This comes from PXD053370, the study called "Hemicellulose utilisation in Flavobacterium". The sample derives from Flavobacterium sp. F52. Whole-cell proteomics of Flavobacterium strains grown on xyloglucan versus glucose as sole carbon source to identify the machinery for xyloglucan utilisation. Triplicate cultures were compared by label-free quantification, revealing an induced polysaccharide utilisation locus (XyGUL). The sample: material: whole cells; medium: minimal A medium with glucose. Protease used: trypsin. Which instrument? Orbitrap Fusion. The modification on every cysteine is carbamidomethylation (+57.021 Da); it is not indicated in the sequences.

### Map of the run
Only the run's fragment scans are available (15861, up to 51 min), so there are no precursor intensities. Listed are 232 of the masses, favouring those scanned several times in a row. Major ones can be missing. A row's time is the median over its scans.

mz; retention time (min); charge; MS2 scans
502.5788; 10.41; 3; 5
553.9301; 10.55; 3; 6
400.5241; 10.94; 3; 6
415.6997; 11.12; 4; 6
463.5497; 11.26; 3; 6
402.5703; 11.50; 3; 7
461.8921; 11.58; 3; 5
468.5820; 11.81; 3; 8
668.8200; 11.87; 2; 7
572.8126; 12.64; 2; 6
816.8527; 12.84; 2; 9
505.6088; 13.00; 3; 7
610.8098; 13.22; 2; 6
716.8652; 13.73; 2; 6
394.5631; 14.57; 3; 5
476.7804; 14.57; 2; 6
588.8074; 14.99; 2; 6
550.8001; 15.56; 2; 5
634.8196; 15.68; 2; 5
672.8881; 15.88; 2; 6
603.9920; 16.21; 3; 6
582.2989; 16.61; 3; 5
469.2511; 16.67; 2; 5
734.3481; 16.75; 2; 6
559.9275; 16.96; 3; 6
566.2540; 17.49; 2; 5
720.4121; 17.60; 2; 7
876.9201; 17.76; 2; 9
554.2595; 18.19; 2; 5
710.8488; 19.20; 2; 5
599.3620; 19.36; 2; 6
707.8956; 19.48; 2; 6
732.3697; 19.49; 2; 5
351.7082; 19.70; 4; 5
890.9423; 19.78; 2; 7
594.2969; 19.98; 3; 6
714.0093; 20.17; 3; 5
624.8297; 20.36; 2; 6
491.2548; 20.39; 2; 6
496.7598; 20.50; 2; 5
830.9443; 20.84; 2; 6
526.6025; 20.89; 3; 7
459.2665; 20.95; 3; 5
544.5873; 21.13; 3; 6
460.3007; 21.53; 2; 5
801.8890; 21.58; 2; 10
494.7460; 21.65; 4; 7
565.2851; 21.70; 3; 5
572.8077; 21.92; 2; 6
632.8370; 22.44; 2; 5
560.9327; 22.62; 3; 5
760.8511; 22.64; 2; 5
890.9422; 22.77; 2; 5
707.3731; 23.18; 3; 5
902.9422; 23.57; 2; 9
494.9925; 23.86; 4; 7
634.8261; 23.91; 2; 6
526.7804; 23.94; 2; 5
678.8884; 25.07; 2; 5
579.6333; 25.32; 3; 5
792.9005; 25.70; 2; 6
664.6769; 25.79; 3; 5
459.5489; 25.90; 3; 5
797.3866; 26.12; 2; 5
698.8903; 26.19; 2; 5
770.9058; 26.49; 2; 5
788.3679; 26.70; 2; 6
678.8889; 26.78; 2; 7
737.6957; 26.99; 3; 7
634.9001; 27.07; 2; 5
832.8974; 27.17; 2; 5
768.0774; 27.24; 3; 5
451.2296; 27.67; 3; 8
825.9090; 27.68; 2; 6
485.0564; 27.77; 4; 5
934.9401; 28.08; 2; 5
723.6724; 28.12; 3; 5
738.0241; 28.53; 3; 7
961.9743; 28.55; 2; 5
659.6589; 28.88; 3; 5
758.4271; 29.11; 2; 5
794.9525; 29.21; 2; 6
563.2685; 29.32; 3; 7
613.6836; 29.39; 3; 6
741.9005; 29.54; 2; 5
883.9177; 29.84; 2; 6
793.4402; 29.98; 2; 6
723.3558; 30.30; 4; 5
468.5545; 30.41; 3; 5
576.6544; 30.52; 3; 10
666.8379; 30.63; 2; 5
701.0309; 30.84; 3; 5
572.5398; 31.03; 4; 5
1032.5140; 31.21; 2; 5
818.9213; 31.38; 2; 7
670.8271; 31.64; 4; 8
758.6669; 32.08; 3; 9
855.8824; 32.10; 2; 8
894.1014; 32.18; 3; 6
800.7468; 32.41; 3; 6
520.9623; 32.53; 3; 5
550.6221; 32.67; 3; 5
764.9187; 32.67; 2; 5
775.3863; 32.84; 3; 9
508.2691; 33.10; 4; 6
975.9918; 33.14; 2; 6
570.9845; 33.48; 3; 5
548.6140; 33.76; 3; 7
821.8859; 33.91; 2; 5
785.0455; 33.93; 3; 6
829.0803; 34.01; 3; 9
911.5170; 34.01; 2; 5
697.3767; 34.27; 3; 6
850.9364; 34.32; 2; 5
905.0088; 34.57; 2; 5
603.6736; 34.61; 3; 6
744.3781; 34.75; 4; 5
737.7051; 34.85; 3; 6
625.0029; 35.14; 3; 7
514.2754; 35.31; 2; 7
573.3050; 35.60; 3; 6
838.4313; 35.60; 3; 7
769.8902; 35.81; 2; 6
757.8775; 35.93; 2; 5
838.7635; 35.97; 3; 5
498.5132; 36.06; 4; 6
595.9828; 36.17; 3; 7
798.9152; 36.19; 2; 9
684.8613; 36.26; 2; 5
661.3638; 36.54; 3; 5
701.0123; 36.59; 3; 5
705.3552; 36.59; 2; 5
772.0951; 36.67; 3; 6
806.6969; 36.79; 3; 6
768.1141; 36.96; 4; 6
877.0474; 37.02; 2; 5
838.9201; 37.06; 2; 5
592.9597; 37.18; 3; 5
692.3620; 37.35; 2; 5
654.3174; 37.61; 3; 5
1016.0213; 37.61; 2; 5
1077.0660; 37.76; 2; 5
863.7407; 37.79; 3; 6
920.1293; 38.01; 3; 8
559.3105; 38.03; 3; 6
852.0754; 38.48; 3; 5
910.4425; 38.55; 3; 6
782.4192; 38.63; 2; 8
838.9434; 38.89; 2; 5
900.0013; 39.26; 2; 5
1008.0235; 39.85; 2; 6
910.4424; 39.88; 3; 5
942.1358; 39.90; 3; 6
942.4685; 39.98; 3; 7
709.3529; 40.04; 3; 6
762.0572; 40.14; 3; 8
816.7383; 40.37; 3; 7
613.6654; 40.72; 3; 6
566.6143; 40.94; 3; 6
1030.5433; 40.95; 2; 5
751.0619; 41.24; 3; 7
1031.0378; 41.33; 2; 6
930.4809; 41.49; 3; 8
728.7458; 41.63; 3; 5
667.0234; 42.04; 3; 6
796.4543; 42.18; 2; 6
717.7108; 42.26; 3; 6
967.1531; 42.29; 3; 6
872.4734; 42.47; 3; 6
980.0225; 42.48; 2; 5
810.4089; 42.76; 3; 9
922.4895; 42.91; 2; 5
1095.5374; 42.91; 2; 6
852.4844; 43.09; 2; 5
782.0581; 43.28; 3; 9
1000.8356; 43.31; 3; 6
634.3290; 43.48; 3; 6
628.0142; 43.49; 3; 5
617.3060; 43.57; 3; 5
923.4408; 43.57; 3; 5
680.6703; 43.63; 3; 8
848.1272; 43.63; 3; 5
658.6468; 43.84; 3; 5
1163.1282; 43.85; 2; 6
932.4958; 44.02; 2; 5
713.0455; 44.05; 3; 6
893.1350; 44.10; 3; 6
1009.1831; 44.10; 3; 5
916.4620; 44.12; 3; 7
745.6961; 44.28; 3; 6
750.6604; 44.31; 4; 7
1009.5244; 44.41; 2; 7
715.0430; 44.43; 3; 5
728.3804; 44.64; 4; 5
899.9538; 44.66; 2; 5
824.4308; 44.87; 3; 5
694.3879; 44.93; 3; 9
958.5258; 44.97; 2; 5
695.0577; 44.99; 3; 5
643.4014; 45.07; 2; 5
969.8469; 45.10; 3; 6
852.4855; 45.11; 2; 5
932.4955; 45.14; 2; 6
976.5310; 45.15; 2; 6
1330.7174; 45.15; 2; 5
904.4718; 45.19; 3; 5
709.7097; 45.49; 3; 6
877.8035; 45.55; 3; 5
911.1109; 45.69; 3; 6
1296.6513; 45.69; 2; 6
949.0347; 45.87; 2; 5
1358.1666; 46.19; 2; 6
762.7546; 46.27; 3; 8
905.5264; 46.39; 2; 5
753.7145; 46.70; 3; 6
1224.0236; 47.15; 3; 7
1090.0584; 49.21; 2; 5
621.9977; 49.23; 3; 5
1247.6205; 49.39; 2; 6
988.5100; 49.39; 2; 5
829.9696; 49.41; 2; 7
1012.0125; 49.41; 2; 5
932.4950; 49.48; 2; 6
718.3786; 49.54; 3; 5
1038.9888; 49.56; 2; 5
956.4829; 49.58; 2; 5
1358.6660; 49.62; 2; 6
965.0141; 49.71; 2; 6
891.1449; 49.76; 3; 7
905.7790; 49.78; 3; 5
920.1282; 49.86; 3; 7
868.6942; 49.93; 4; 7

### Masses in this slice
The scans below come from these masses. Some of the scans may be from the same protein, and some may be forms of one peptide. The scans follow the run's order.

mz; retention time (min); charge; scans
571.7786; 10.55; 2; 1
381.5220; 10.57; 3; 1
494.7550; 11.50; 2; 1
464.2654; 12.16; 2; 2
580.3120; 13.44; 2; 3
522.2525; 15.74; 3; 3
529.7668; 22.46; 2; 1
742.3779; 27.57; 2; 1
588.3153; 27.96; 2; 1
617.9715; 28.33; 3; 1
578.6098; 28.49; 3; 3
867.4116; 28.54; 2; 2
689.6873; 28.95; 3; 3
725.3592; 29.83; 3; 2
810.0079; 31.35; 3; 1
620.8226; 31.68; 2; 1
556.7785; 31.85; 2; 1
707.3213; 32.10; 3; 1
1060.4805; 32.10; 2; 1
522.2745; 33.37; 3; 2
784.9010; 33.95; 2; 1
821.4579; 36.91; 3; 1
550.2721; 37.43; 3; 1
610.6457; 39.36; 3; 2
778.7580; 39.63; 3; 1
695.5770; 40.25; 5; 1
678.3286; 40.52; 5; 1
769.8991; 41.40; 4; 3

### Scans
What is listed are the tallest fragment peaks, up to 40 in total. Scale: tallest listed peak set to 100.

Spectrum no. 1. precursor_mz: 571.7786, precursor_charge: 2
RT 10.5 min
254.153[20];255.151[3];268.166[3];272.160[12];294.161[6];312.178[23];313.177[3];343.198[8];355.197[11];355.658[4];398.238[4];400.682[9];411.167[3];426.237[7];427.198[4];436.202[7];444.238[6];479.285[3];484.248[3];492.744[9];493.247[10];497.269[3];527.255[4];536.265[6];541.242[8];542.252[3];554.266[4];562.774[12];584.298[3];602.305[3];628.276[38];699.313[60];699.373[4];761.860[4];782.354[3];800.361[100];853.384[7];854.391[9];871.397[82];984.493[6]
Top hit: ASIATASNDHR (firm)
Protein: Glutamine synthetase (glnA, A0AAC9D0M9, Flavobacterium anhuiense)
Peak identities: 312.178: y2 | 427.198: y3 | 541.242: y4 | 628.276: y5 | 699.313: y6 | 800.361: y7 | 400.682: y7²⁺ | 871.397: y8 | 436.202: y8²⁺ | 984.493: y9 | 492.744: y9²⁺ | 536.265: y10²⁺ | 272.160: b3 | 343.198: b4 | 444.238: b5 | 602.305: b7 | 782.354: y7-H2O | 853.384: y8-H2O | 854.391: y8-NH3 | 527.255: y10-H2O²⁺ | 254.153: b3-H2O | 426.237: b5-H2O | 497.269: b6-H2O | 584.298: b7-H2O | 562.774: precursor-H2O²⁺ | 493.247: y9²⁺ isotope

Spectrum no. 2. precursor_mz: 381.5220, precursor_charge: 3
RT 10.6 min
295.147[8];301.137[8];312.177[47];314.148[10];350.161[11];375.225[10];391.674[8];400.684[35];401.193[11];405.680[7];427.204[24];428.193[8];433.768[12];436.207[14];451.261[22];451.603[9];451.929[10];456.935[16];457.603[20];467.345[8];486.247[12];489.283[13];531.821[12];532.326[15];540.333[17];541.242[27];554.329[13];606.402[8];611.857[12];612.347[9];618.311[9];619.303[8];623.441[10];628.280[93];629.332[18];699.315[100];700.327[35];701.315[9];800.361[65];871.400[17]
Same neutral mass as scan 1, at another charge and at about the same time. Shared peaks include that scan's y3, y4, y5, y6, y7, y7²⁺, y8 and y8²⁺.
Top hit: ASIATASNDHR (firm)
Protein: Glutamine synthetase (glnA, A0AAC9D0M9, Flavobacterium anhuiense)
Peak identities: 312.177: y2 | 427.204: y3 | 541.242: y4 | 628.280: y5 | 699.315: y6 | 350.161: y6²⁺ | 800.361: y7 | 400.684: y7²⁺ | 871.400: y8 | 436.207: y8²⁺ | 295.147: y2-NH3

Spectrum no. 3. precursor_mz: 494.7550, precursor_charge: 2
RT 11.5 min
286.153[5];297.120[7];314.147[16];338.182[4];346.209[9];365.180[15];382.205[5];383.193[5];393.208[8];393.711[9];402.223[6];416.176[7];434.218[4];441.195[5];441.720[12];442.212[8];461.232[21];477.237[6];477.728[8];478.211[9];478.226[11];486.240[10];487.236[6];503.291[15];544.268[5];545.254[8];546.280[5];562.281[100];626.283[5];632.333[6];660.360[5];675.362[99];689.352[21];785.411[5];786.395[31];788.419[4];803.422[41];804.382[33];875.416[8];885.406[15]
Top hit: ANQLTDAQK (firm)
Protein: Glutamine synthetase (glnA, A0AAC9D0M9, Flavobacterium anhuiense)
Peak identities: 346.209: y3 | 461.232: y4 | 562.281: y5 | 675.362: y6 | 338.182: y6²⁺ | 803.422: y7 | 402.223: y7²⁺ | 314.147: b3 | 544.268: y5-H2O | 545.254: y5-NH3 | 785.411: y7-H2O | 786.395: y7-NH3 | 393.208: y7-H2O²⁺ | 297.120: b3-NH3 | 626.283: b6-NH3 | 286.153: a3 | 486.240: precursor-NH3²⁺ | 416.176: int TDAQ
Another precursor seems to contribute: NADGESLQR (2+), giving 503.291: y4 | 632.333: y5 | 689.352: y6 | 804.382: y7 | 875.416: y8

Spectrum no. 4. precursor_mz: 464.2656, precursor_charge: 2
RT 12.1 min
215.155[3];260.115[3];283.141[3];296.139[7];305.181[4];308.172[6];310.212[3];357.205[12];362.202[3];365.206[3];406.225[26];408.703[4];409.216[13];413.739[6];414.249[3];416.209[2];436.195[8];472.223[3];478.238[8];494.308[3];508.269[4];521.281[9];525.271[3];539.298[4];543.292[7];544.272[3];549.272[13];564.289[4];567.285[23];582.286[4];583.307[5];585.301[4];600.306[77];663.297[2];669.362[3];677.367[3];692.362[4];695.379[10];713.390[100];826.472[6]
Top hit: TLLGHTSAK (firm)
Protein: Glutamine synthetase (glnA, A0AAC9D0M9, Flavobacterium anhuiense)
Peak identities: 305.181: y3 | 406.225: y4 | 543.292: y5 | 600.306: y6 | 713.390: y7 | 357.205: y7²⁺ | 826.472: y8 | 413.739: y8²⁺ | 525.271: y5-H2O | 695.379: y7-H2O | 310.212: b3-H2O | 692.362: b7-H2O | 308.172: int LGH | 409.216: int LGHT

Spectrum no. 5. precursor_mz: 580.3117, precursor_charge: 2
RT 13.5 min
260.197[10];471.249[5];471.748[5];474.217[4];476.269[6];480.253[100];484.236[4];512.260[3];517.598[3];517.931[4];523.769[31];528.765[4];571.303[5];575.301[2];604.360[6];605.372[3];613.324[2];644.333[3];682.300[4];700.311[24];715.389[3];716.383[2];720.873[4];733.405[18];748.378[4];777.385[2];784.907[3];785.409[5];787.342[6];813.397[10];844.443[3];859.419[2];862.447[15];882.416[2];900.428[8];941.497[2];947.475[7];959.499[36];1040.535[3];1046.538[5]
Top hit: LSPEEKTDLK (firm)
Protein: Glutamine synthetase (glnA, A0AAC9D0M9, Flavobacterium anhuiense)
Peak identities: 260.197: y2 | 476.269: y4 | 604.360: y5 | 733.405: y6 | 862.447: y7 | 959.499: y8 | 480.253: y8²⁺ | 1046.538: y9 | 523.769: y9²⁺ | 900.428: b8 | 715.389: y6-H2O | 716.383: y6-NH3 | 844.443: y7-H2O | 941.497: y8-H2O | 471.249: y8-H2O²⁺ | 882.416: b8-H2O | 571.303: precursor-H2O²⁺ | 474.217: int EKTD | 484.236: int PEEK | 700.311: int PEEKTD | 471.748: y8-H2O²⁺ isotope

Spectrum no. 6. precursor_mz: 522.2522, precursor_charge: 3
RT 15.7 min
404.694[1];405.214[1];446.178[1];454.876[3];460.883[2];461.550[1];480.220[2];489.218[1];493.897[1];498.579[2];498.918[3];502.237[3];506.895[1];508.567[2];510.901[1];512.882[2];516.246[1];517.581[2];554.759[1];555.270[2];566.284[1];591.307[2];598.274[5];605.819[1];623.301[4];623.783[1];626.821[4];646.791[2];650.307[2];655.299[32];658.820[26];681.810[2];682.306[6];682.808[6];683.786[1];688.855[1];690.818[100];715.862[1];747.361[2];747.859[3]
Top hit: ALANSRPDLM[Oxidation]M[Oxidation]TGR (good)
Protein: Glutamine synthetase (glnA, A0AAC9D0M9, Flavobacterium anhuiense)
Peak identities: 480.220: y4 | 554.759: y9²⁺ | 598.274: y10²⁺ | 655.299: y11²⁺ | 690.818: y12²⁺ | 460.883: y12³⁺ | 747.361: y13²⁺ | 623.301: y11-CH4SO²⁺ | 646.791: y11-NH3²⁺ | 658.820: y12-CH4SO²⁺ | 681.810: y12-H2O²⁺ | 682.306: y12-NH3²⁺ | 404.694: b8-NH3²⁺ | 516.246: precursor-H2O³⁺ | 682.808: y12-NH3²⁺ isotope | 747.859: y13²⁺ isotope

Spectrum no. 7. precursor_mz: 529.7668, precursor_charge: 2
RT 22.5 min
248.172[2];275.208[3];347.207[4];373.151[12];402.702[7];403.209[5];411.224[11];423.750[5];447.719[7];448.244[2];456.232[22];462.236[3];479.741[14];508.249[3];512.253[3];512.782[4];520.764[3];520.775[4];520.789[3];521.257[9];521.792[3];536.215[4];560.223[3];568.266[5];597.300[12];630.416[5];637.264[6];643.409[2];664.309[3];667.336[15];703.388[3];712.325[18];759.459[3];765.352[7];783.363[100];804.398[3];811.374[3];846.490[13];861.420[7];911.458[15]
Top hit: FKADWYTK (firm)
Peak identities: 411.224: y3 | 597.300: y4 | 712.325: y5 | 783.363: y6 | 911.458: y7 | 456.232: y7²⁺ | 347.207: b3 | 462.236: b4 | 811.374: b6 | 765.352: y6-H2O | 248.172: a2 | 520.764: precursor-H2O²⁺ | 521.257: precursor-NH3²⁺ | 373.151: int ADW | 536.215: int ADWY

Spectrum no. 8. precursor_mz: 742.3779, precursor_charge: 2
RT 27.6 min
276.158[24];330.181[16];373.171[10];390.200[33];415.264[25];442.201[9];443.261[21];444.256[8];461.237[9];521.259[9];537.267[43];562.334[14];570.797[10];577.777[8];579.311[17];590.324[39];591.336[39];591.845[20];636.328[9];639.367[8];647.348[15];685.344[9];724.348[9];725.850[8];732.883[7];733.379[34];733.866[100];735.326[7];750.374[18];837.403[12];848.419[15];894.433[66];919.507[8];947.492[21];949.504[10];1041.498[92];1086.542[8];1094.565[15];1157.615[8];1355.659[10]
Top hit: KSNLFGSNVFNEK (firm)
Protein: Glutamine synthetase (glnA, A0AAC9D0M9, Flavobacterium anhuiense)
Peak identities: 276.158: y2 | 390.200: y3 | 537.267: y4 | 636.328: y5 | 750.374: y6 | 837.403: y7 | 894.433: y8 | 1041.498: y9 | 521.259: y9²⁺ | 1355.659: y12 | 330.181: b3 | 443.261: b4 | 590.324: b5 | 647.348: b6 | 848.419: b8 | 947.492: b9 | 1094.565: b10 | 373.171: y3-NH3 | 415.264: a4 | 562.334: a5 | 733.379: precursor-H2O²⁺ | 733.866: precursor-NH3²⁺

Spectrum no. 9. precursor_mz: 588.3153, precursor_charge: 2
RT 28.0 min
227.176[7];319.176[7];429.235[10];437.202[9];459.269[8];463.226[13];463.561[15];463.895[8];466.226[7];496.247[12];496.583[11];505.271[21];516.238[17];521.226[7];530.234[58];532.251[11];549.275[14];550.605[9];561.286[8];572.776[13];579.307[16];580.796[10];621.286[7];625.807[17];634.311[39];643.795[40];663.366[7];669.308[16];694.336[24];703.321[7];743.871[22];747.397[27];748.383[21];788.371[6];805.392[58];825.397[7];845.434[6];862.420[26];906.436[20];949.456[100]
Top hit: LLSDLESVSGR (firm)
Protein: UDP-N-acetylmuramoyl-L-alanyl-D-glutamate--2,6-diaminopimelate ligase (murE, A0A444W202, Flavobacterium anhuiense)
Peak identities: 319.176: y3 | 505.271: y5 | 634.311: y6 | 747.397: y7 | 862.420: y8 | 949.456: y9 | 227.176: b2 | 429.235: b4 | 466.226: y9-H2O²⁺ | 579.307: precursor-H2O²⁺

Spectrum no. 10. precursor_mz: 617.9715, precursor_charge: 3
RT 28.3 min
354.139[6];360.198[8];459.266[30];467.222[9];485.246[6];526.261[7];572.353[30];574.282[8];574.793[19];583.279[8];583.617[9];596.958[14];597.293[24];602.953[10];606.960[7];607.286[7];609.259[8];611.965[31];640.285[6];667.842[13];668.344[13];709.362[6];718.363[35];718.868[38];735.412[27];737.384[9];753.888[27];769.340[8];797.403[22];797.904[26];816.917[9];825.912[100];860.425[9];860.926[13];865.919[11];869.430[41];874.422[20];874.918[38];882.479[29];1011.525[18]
Top hit: NSGSATVSHEFYLVNAR (firm)
Peak identities: 360.198: y3 | 459.266: y4 | 572.353: y5 | 735.412: y6 | 882.479: y7 | 1011.525: y8 | 574.793: y9²⁺ | 667.842: y11²⁺ | 718.363: y12²⁺ | 753.888: y13²⁺ | 797.403: y14²⁺ | 825.912: y15²⁺ | 869.430: y16²⁺ | 709.362: y12-H2O²⁺ | 816.917: y15-H2O²⁺ | 860.425: y16-H2O²⁺ | 860.926: y16-NH3²⁺ | 611.965: precursor-H2O³⁺ | 354.139: int SHE | 668.344: y11²⁺ isotope | 718.868: y12²⁺ isotope | 797.904: y14²⁺ isotope

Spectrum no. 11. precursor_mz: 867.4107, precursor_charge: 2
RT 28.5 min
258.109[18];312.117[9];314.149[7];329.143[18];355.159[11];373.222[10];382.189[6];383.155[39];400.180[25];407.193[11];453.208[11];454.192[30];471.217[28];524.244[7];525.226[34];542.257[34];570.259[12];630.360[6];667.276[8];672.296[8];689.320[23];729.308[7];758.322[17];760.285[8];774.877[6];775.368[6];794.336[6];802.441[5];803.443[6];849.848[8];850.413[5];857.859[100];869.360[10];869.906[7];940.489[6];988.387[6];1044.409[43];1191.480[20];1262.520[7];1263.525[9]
Top hit: GQQLDDHYFGSIPTR (good)
Protein: Glutamine synthetase (glnA, A0AAC9D0M9, Flavobacterium anhuiense)
Peak identities: 373.222: y3 | 630.360: y6 | 940.489: y8 | 774.877: y13²⁺ | 314.149: b3 | 542.257: b5 | 794.336: b7 | 524.244: b5-H2O | 525.226: b5-NH3 | 672.296: b12-H2O²⁺
Another precursor seems to contribute: QEAAAAFGNDGMYMEK (2+), giving 258.109: b2 | 329.143: b3 | 570.259: y4 | 758.322: y6 | 1044.409: y9 | 1191.480: y10 | 1262.520: y11

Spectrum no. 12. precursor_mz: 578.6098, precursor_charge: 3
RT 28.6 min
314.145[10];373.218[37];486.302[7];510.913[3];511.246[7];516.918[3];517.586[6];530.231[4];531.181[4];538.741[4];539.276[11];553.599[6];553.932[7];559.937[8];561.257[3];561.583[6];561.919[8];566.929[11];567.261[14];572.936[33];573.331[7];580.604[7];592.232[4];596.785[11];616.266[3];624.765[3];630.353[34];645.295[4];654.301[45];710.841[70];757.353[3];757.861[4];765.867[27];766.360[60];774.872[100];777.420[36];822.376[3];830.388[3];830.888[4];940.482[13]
The same neutral mass as scan 11, at another charge and at about the same time. Recurring here: scan 11's b3, y3, y6, y8 and y13²⁺.
Top hit: GQQLDDHYFGSIPTR (firm)
Protein: Glutamine synthetase (glnA, A0AAC9D0M9, Flavobacterium anhuiense)
Peak identities: 373.218: y3 | 486.302: y4 | 573.331: y5 | 630.353: y6 | 777.420: y7 | 940.482: y8 | 539.276: y9²⁺ | 596.785: y10²⁺ | 654.301: y11²⁺ | 710.841: y12²⁺ | 774.872: y13²⁺ | 516.918: y13³⁺ | 314.145: b3 | 624.765: b11²⁺ | 645.295: y11-H2O²⁺ | 765.867: y13-H2O²⁺ | 766.360: y13-NH3²⁺ | 830.388: y14-NH3²⁺ | 572.936: precursor-NH3³⁺ | 531.181: int DDHY | 830.888: y14-NH3²⁺ isotope

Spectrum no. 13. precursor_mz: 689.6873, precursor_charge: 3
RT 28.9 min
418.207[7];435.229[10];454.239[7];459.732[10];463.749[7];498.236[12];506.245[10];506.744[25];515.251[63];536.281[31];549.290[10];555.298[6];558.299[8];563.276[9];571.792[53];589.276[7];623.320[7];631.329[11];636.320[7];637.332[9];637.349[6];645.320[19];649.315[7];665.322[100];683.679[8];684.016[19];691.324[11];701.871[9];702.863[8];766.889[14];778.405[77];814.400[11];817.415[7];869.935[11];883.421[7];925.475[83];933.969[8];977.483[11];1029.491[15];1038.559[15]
Top hit: LSQDKNQSQLFIETPYR (firm)
Peak identities: 435.229: y3 | 536.281: y4 | 665.322: y5 | 778.405: y6 | 925.475: y7 | 1038.559: y8 | 869.935: y14²⁺ | 933.969: y15²⁺ | 977.483: y16²⁺ | 814.400: b7 | 1029.491: b9 | 515.251: b9²⁺ | 571.792: b10²⁺ | 645.320: b11²⁺ | 701.871: b12²⁺ | 418.207: y3-NH3 | 454.239: y7-H2O²⁺ | 883.421: b8-H2O | 506.245: b9-H2O²⁺ | 563.276: b10-NH3²⁺ | 636.320: b11-H2O²⁺ | 683.679: precursor-H2O³⁺ | 684.016: precursor-NH3³⁺

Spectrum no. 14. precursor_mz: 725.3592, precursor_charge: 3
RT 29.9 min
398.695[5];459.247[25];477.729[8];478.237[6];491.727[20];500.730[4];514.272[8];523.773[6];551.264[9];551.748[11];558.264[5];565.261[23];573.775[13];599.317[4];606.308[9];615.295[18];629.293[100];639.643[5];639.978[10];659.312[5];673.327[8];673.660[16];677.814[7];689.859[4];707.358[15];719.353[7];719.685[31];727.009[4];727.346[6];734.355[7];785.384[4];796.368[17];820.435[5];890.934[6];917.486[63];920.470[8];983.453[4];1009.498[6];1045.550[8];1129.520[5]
Top hit: GVTHYTHWFQPLTGTTAEK (firm)
Protein: Glutamine synthetase (glnA, A0AAC9D0M9, Flavobacterium anhuiense)
Peak identities: 606.308: y6 | 707.358: y7 | 820.435: y8 | 917.486: y9 | 459.247: y9²⁺ | 1045.550: y10 | 689.859: y12²⁺ | 639.643: y16³⁺ | 1009.498: y17²⁺ | 673.327: y17³⁺ | 558.264: b5 | 659.312: b6 | 796.368: b7 | 398.695: b7²⁺ | 491.727: b8²⁺ | 1129.520: b9 | 565.261: b9²⁺ | 629.293: b10²⁺ | 677.814: b11²⁺ | 734.355: b12²⁺ | 514.272: y10-H2O²⁺ | 719.353: precursor-H2O³⁺ | 719.685: precursor-NH3³⁺ | 639.978: y16³⁺ isotope | 673.660: y17³⁺ isotope

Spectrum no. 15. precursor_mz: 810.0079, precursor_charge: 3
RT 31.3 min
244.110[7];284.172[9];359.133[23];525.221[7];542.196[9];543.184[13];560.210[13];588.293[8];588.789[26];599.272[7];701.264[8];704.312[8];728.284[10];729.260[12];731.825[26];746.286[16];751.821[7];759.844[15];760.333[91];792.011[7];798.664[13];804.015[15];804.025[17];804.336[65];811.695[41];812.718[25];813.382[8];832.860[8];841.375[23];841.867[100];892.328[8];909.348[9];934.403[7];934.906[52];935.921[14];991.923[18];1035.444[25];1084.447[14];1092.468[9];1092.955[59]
Top hit: unidentified

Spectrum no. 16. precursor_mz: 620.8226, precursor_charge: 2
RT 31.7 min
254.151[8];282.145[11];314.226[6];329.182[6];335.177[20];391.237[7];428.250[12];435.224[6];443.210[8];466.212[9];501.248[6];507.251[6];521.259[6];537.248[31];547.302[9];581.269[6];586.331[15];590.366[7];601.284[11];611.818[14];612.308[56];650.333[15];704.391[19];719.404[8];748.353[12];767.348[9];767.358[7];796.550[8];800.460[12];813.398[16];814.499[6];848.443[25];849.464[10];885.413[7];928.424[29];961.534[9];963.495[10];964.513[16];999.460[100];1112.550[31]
Top hit: KIADYIAMGMK (tentative); else KLADYIAMGMK (tentative)
Protein: Glutamine synthetase (glnA, A0AAC9D0M9, Flavobacterium anhuiense)
Peak identities for the first candidate: 335.177: y3 | 466.212: y4 | 537.248: y5 | 650.333: y6 | 813.398: y7 | 928.424: y8 | 999.460: y9 | 1112.550: y10 | 428.250: b4 | 704.391: b6 | 963.495: b9 | 611.818: precursor-H2O²⁺ | 612.308: precursor-NH3²⁺

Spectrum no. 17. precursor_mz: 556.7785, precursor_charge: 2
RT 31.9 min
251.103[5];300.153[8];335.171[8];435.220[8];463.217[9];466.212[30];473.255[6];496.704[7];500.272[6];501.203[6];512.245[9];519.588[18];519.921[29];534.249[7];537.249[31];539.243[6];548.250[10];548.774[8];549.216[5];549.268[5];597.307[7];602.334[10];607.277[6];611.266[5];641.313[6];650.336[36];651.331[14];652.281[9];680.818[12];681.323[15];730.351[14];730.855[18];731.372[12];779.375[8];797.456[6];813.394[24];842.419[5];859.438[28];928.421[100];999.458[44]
Top hit: IADYIAMGMK (tentative); else LADYIAMGMK (tentative)
Protein: Glutamine synthetase (glnA, A0AAC9D0M9, Flavobacterium anhuiense)
Peak identities for the first candidate: 335.171: y3 | 466.212: y4 | 537.249: y5 | 650.336: y6 | 813.394: y7 | 928.421: y8 | 999.458: y9 | 300.153: b3 | 463.217: b4 | 435.220: a4

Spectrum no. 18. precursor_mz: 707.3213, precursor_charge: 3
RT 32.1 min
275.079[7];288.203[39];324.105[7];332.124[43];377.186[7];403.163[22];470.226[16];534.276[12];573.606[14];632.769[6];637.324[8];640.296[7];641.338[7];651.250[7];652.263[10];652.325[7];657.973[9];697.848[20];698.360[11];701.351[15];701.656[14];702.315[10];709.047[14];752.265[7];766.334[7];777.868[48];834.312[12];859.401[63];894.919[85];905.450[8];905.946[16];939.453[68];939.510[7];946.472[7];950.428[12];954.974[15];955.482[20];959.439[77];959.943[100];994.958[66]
Top hit: MAEAYCNNVKPYFEDIR (firm)
Protein: Glutamine synthetase (glnA, A0AAC9D0M9, Flavobacterium anhuiense)
Peak identities: 288.203: y2 | 939.453: y7 | 470.226: y7²⁺ | 534.276: y8²⁺ | 697.848: y11²⁺ | 777.868: y12²⁺ | 859.401: y13²⁺ | 894.919: y14²⁺ | 959.439: y15²⁺ | 994.958: y16²⁺ | 332.124: b3 | 403.163: b4 | 950.428: y15-H2O²⁺ | 275.079: int CN | 652.263: int PYFED | 959.943: y15²⁺ isotope

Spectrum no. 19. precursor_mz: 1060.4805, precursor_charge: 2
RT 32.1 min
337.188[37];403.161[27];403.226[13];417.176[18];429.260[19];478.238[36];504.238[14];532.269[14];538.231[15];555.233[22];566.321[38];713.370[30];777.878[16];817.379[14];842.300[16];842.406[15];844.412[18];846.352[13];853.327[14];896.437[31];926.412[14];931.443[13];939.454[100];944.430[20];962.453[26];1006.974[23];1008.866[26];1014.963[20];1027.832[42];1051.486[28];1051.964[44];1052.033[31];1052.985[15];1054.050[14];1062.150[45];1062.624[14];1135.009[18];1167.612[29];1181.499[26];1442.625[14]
The same neutral mass as scan 18, in a different charge state and at about the same time. The peaks in common include scan 18's b4, y7 and y12²⁺.
Top hit: MAEAYCNNVKPYFEDIR (good)
Protein: Glutamine synthetase (glnA, A0AAC9D0M9, Flavobacterium anhuiense)
Peak identities: 403.226: y3 | 532.269: y4 | 842.406: y6 | 939.454: y7 | 777.878: y12²⁺ | 403.161: b4 | 1181.499: b10 | 1051.486: precursor-H2O²⁺ | 1051.964: precursor-NH3²⁺

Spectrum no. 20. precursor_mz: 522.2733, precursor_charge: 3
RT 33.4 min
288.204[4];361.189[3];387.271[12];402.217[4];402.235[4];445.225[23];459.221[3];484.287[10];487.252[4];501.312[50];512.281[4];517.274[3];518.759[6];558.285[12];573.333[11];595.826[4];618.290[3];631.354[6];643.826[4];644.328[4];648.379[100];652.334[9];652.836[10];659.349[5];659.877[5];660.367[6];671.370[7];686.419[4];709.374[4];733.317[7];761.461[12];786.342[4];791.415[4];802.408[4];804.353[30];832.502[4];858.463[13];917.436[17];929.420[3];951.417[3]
Top hit: DMKKDDAIFNVLR (firm)
Protein: Glutamine synthetase (glnA, A0AAC9D0M9, Flavobacterium anhuiense)
Peak identities: 288.204: y2 | 387.271: y3 | 501.312: y4 | 648.379: y5 | 761.461: y6 | 832.502: y7 | 595.826: y10²⁺ | 659.877: y11²⁺ | 618.290: b5 | 733.317: b6 | 804.353: b7 | 917.436: b8 | 459.221: b8²⁺ | 484.287: y4-NH3 | 631.354: y5-NH3 | 786.342: b7-H2O | 361.189: int FNV | 487.252: int KKDD

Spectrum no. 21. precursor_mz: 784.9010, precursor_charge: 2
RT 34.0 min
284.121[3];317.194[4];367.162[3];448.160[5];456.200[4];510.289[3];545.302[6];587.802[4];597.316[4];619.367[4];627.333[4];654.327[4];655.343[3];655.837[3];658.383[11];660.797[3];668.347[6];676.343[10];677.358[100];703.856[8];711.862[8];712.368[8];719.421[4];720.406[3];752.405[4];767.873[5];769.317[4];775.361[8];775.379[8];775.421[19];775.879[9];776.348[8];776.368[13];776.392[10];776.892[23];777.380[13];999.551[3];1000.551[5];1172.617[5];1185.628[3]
Top hit: TNPADANNLIDIAAR (good)
Protein: Quorum-quenching lactonase YtnP (ytnP, A0AAC9GHJ1, Flavobacterium anhuiense)
Peak identities: 317.194: y3 | 545.302: y5 | 658.383: y6 | 999.551: y9 | 1185.628: y11 | 677.358: y13²⁺ | 668.347: y13-H2O²⁺ | 367.162: b4-NH3 | 776.392: precursor-NH3²⁺ | 284.121: int PAD

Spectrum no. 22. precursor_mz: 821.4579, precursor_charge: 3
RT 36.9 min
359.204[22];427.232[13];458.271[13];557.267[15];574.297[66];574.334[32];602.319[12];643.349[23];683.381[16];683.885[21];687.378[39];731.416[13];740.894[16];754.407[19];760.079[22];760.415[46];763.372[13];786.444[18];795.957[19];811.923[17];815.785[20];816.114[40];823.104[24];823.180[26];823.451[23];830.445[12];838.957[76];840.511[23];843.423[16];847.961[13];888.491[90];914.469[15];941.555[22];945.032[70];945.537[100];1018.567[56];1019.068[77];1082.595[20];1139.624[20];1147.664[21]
Top hit: QINAFIVSQNSIPGIQLAHAGRK (good)
Protein: NADPH dehydrogenase (namA, A0AAC9GIT8, Flavobacterium anhuiense)
Peak identities: 1147.664: y11 | 574.334: y11²⁺ | 731.416: y14²⁺ | 838.957: y16²⁺ | 888.491: y17²⁺ | 945.032: y18²⁺ | 1018.567: y19²⁺ | 427.232: b4 | 574.297: b5 | 687.378: b6 | 786.444: b7 | 830.445: y16-NH3²⁺ | 557.267: b5-NH3 | 815.785: precursor-NH3³⁺ | 816.114: precursor-NH3³⁺ isotope | 945.537: y18²⁺ isotope | 1019.068: y19²⁺ isotope

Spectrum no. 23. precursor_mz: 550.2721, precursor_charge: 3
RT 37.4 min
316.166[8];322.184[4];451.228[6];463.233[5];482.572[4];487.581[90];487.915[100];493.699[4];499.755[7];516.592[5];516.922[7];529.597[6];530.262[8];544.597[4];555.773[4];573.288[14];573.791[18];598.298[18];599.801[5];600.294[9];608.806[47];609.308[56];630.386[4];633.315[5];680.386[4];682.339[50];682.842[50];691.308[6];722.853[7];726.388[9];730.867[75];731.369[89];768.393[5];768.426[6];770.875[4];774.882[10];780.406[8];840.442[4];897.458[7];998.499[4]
Top hit: TSPFAFTGNKFEFR (firm)
Protein: Glutamine synthetase (glnA, A0AAC9D0M9, Flavobacterium anhuiense)
Peak identities: 322.184: y2 | 451.228: y3 | 598.298: y4 | 726.388: y5 | 840.442: y6 | 897.458: y7 | 998.499: y8 | 499.755: y8²⁺ | 573.288: y9²⁺ | 608.806: y10²⁺ | 682.339: y11²⁺ | 730.867: y12²⁺ | 487.581: y12³⁺ | 516.592: y13³⁺ | 599.801: b11²⁺ | 600.294: y10-NH3²⁺ | 544.597: precursor-NH3³⁺ | 316.166: int PFA | 463.233: int PFAF | 487.915: y12³⁺ isotope | 516.922: y13³⁺ isotope | 573.791: y9²⁺ isotope | 609.308: y10²⁺ isotope | 682.842: y11²⁺ isotope | 731.369: y12²⁺ isotope

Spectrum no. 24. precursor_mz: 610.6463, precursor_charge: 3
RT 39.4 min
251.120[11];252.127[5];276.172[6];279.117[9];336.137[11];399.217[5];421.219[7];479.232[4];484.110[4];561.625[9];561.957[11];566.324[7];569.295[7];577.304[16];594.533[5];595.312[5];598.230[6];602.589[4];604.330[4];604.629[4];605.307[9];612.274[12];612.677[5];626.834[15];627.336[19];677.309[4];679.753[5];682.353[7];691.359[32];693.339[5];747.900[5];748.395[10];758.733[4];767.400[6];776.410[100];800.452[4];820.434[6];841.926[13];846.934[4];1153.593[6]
Top hit: FMGIEVPVHTGAEMLAK (good)
Peak identities: 820.434: y8 | 1153.593: y11 | 577.304: y11²⁺ | 626.834: y12²⁺ | 691.359: y13²⁺ | 747.900: y14²⁺ | 776.410: y15²⁺ | 841.926: y16²⁺ | 561.625: y16³⁺ | 279.117: b2 | 336.137: b3 | 682.353: y13-H2O²⁺ | 767.400: y15-H2O²⁺ | 251.120: a2 | 561.957: y16³⁺ isotope | 627.336: y12²⁺ isotope

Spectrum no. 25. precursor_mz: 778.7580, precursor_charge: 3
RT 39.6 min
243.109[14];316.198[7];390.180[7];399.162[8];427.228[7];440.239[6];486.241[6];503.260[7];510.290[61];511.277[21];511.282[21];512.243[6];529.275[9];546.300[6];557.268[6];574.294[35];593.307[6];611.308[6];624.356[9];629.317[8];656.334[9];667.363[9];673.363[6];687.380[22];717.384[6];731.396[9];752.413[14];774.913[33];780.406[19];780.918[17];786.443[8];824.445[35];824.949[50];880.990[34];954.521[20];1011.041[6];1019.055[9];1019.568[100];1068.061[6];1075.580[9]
Relative to scan 22, this peptide measures about 128.10 Da lighter. The peaks in common include that scan's b4, b5, b6 and b7. Moved by the same mass, divided by the ion's charge: that scan's y11 to 1019.568 (y10 here), y11²⁺ to 510.290 (y10²⁺ here), y14²⁺ to 667.363 (y13²⁺ here), y16²⁺ to 774.913 (y15²⁺ here), y17²⁺ to 824.445 (y16²⁺ here).
Top hit: QINAFIVSQNSIPGIQLAHAGR (firm)
Protein: NADPH dehydrogenase (namA, A0AAC9GIT8, Flavobacterium anhuiense)
Peak identities: 440.239: y4 | 511.277: y5 | 624.356: y6 | 752.413: y7 | 1019.568: y10 | 510.290: y10²⁺ | 667.363: y13²⁺ | 731.396: y14²⁺ | 774.913: y15²⁺ | 824.445: y16²⁺ | 880.990: y17²⁺ | 954.521: y18²⁺ | 427.228: b4 | 574.294: b5 | 687.380: b6 | 786.443: b7 | 557.268: b5-NH3 | 546.300: a5 | 243.109: int QN | 824.949: y16²⁺ isotope

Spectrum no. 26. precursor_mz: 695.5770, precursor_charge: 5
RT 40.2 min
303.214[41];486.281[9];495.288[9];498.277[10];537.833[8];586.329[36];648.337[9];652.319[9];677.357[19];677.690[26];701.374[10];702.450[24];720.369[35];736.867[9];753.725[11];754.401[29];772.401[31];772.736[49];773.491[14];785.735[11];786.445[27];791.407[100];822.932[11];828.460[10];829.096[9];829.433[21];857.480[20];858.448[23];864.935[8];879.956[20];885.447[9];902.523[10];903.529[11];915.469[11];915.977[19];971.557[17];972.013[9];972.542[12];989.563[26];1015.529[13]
Top hit: LKVFTLAESLGGVESLANHPALMTHASIPADKR (firm)
Protein: Cystathionine gamma-lyase (NU08_1694, A0A444W0Z2, Flavobacterium anhuiense)
Peak identities: 303.214: y2 | 586.329: y5 | 786.445: y7 | 857.480: y8 | 754.401: y14²⁺ | 822.932: y15²⁺ | 879.956: y16²⁺ | 915.469: y17²⁺ | 972.013: y18²⁺ | 648.337: y18³⁺ | 1015.529: y19²⁺ | 677.357: y19³⁺ | 720.369: y20³⁺ | 772.401: y22³⁺ | 791.407: y23³⁺ | 829.096: y24³⁺ | 702.450: b6 | 773.491: b7 | 902.523: b8 | 989.563: b9 | 495.288: b9²⁺ | 971.557: b9-H2O | 972.542: b9-NH3 | 486.281: b9-H2O²⁺ | 677.690: y19³⁺ isotope | 772.736: y22³⁺ isotope | 829.433: y24³⁺ isotope | 903.529: b8 isotope | 915.977: y17²⁺ isotope

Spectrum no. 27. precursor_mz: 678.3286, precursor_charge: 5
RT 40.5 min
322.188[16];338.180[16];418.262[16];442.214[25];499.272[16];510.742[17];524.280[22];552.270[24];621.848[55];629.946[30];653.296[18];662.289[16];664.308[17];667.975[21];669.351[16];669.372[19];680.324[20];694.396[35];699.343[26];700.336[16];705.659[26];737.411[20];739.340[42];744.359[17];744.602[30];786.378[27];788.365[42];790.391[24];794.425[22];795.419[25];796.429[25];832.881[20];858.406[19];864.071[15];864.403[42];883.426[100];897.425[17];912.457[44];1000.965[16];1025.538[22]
Top hit: TEALHFVGGIFTNLSHDHLDYHPTFAEYR (firm)
Protein: UDP-N-acetylmuramoyl-L-alanyl-D-glutamate--2,6-diaminopimelate ligase (murE, A0A444W202, Flavobacterium anhuiense)
Peak identities: 338.180: y2 | 786.378: y6 | 883.426: y7 | 442.214: y7²⁺ | 510.742: y8²⁺ | 629.946: y15³⁺ | 1000.965: y16²⁺ | 705.659: y17³⁺ | 739.340: y18³⁺ | 788.365: y19³⁺ | 864.071: y22³⁺ | 552.270: b5 | 699.343: b6 | 912.457: b9 | 1025.538: b10 | 524.280: a5 | 322.188: int ALH | 864.403: y22³⁺ isotope

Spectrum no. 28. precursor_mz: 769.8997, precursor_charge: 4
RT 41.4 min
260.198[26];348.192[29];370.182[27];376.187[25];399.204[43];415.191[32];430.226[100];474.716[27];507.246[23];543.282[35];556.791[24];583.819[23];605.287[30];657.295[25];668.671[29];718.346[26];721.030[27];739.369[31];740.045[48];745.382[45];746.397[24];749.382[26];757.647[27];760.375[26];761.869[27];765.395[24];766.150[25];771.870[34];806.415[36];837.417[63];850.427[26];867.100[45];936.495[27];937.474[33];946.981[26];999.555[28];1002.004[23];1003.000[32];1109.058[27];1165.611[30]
Top hit: VFTLAESLGGVESLANHPALMTHASIPADK (tentative)
Protein: Cystathionine gamma-lyase (NU08_1694, A0A444W0Z2, Flavobacterium anhuiense), if the peptide is right
Peak identities: 430.226: y4 | 837.417: y16²⁺ | 937.474: y18²⁺ | 1002.004: y19²⁺ | 739.369: y22³⁺ | 348.192: b3 | 765.395: precursor-H2O⁴⁺

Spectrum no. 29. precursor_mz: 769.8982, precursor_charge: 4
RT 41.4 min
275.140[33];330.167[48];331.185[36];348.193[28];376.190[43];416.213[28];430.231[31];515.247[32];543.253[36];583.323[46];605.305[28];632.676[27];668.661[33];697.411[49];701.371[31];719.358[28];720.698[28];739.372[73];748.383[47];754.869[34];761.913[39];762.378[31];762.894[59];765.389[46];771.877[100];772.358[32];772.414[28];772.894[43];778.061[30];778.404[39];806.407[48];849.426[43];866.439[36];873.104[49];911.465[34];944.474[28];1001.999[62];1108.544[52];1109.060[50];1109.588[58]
Top hit: VFTLAESLGGVESLANHPALMTHASIPADK (tentative)
Protein: Cystathionine gamma-lyase (NU08_1694, A0A444W0Z2, Flavobacterium anhuiense), if the peptide is right
Peak identities: 430.231: y4 | 701.371: y7 | 1001.999: y19²⁺ | 1108.544: y22²⁺ | 739.372: y22³⁺ | 348.193: b3 | 748.383: b7 | 765.389: precursor-H2O⁴⁺ | 330.167: int ESL

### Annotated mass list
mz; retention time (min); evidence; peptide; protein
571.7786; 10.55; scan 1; ASIATASNDHR; glnA
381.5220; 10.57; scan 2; ASIATASNDHR; glnA
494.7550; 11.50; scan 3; ANQLTDAQK; glnA
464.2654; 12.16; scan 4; TLLGHTSAK; glnA
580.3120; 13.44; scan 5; LSPEEKTDLK; glnA
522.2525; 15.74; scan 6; ALANSRPDLM[Oxidation]M[Oxidation]TGR; glnA
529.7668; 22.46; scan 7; FKADWYTK; -
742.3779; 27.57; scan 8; KSNLFGSNVFNEK; glnA
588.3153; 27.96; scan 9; LLSDLESVSGR; murE
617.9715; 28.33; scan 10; NSGSATVSHEFYLVNAR; -
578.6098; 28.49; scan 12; GQQLDDHYFGSIPTR; glnA
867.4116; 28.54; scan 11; GQQLDDHYFGSIPTR; glnA
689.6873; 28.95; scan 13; LSQDKNQSQLFIETPYR; -
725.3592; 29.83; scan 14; GVTHYTHWFQPLTGTTAEK; glnA
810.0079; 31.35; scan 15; unlabelled; -
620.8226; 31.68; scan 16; KIADYIAMGMK (I or L uncertain); glnA
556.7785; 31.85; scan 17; IADYIAMGMK (I or L uncertain); glnA
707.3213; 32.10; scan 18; MAEAYCNNVKPYFEDIR; glnA
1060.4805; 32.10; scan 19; MAEAYCNNVKPYFEDIR; glnA
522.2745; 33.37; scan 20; DMKKDDAIFNVLR; glnA
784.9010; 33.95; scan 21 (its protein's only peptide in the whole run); TNPADANNLIDIAAR; ytnP (rests on one peptide)
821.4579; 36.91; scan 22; QINAFIVSQNSIPGIQLAHAGRK; namA
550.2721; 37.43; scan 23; TSPFAFTGNKFEFR; glnA
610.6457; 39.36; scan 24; FMGIEVPVHTGAEMLAK; -
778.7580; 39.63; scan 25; QINAFIVSQNSIPGIQLAHAGR; namA
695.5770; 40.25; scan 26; LKVFTLAESLGGVESLANHPALMTHASIPADKR; Cystathionine gamma-lyase (A0A444W0Z2)
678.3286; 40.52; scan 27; TEALHFVGGIFTNLSHDHLDYHPTFAEYR; murE
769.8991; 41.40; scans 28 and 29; VFTLAESLGGVESLANHPALMTHASIPADK (uncertain); Cystathionine gamma-lyase (A0A444W0Z2), if the peptide is right

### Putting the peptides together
- Scans 1, 2, 3, 4, 5, 6, 8, 11, 12, 14, 16, 17, 18, 19, 20 and 23: 13 peptides of Glutamine synthetase (glnA, A0AAC9D0M9, Flavobacterium anhuiense). These scans cover residues 26-38, 65-75, 82-100, 224-261, 388-398, 432-441, 461-474, 512-524 and 677-702 of its 729 residues.
- Scans 9 and 27: 2 peptides of UDP-N-acetylmuramoyl-L-alanyl-D-glutamate--2,6-diaminopimelate ligase (murE, A0A444W202, Flavobacterium anhuiense). These scans cover residues 190-218 and 319-329 of its 487 residues.
- Scans 22 and 25: 2 peptides of NADPH dehydrogenase (namA, A0AAC9GIT8, Flavobacterium anhuiense). These scans cover residues 85-107 of its 356 residues.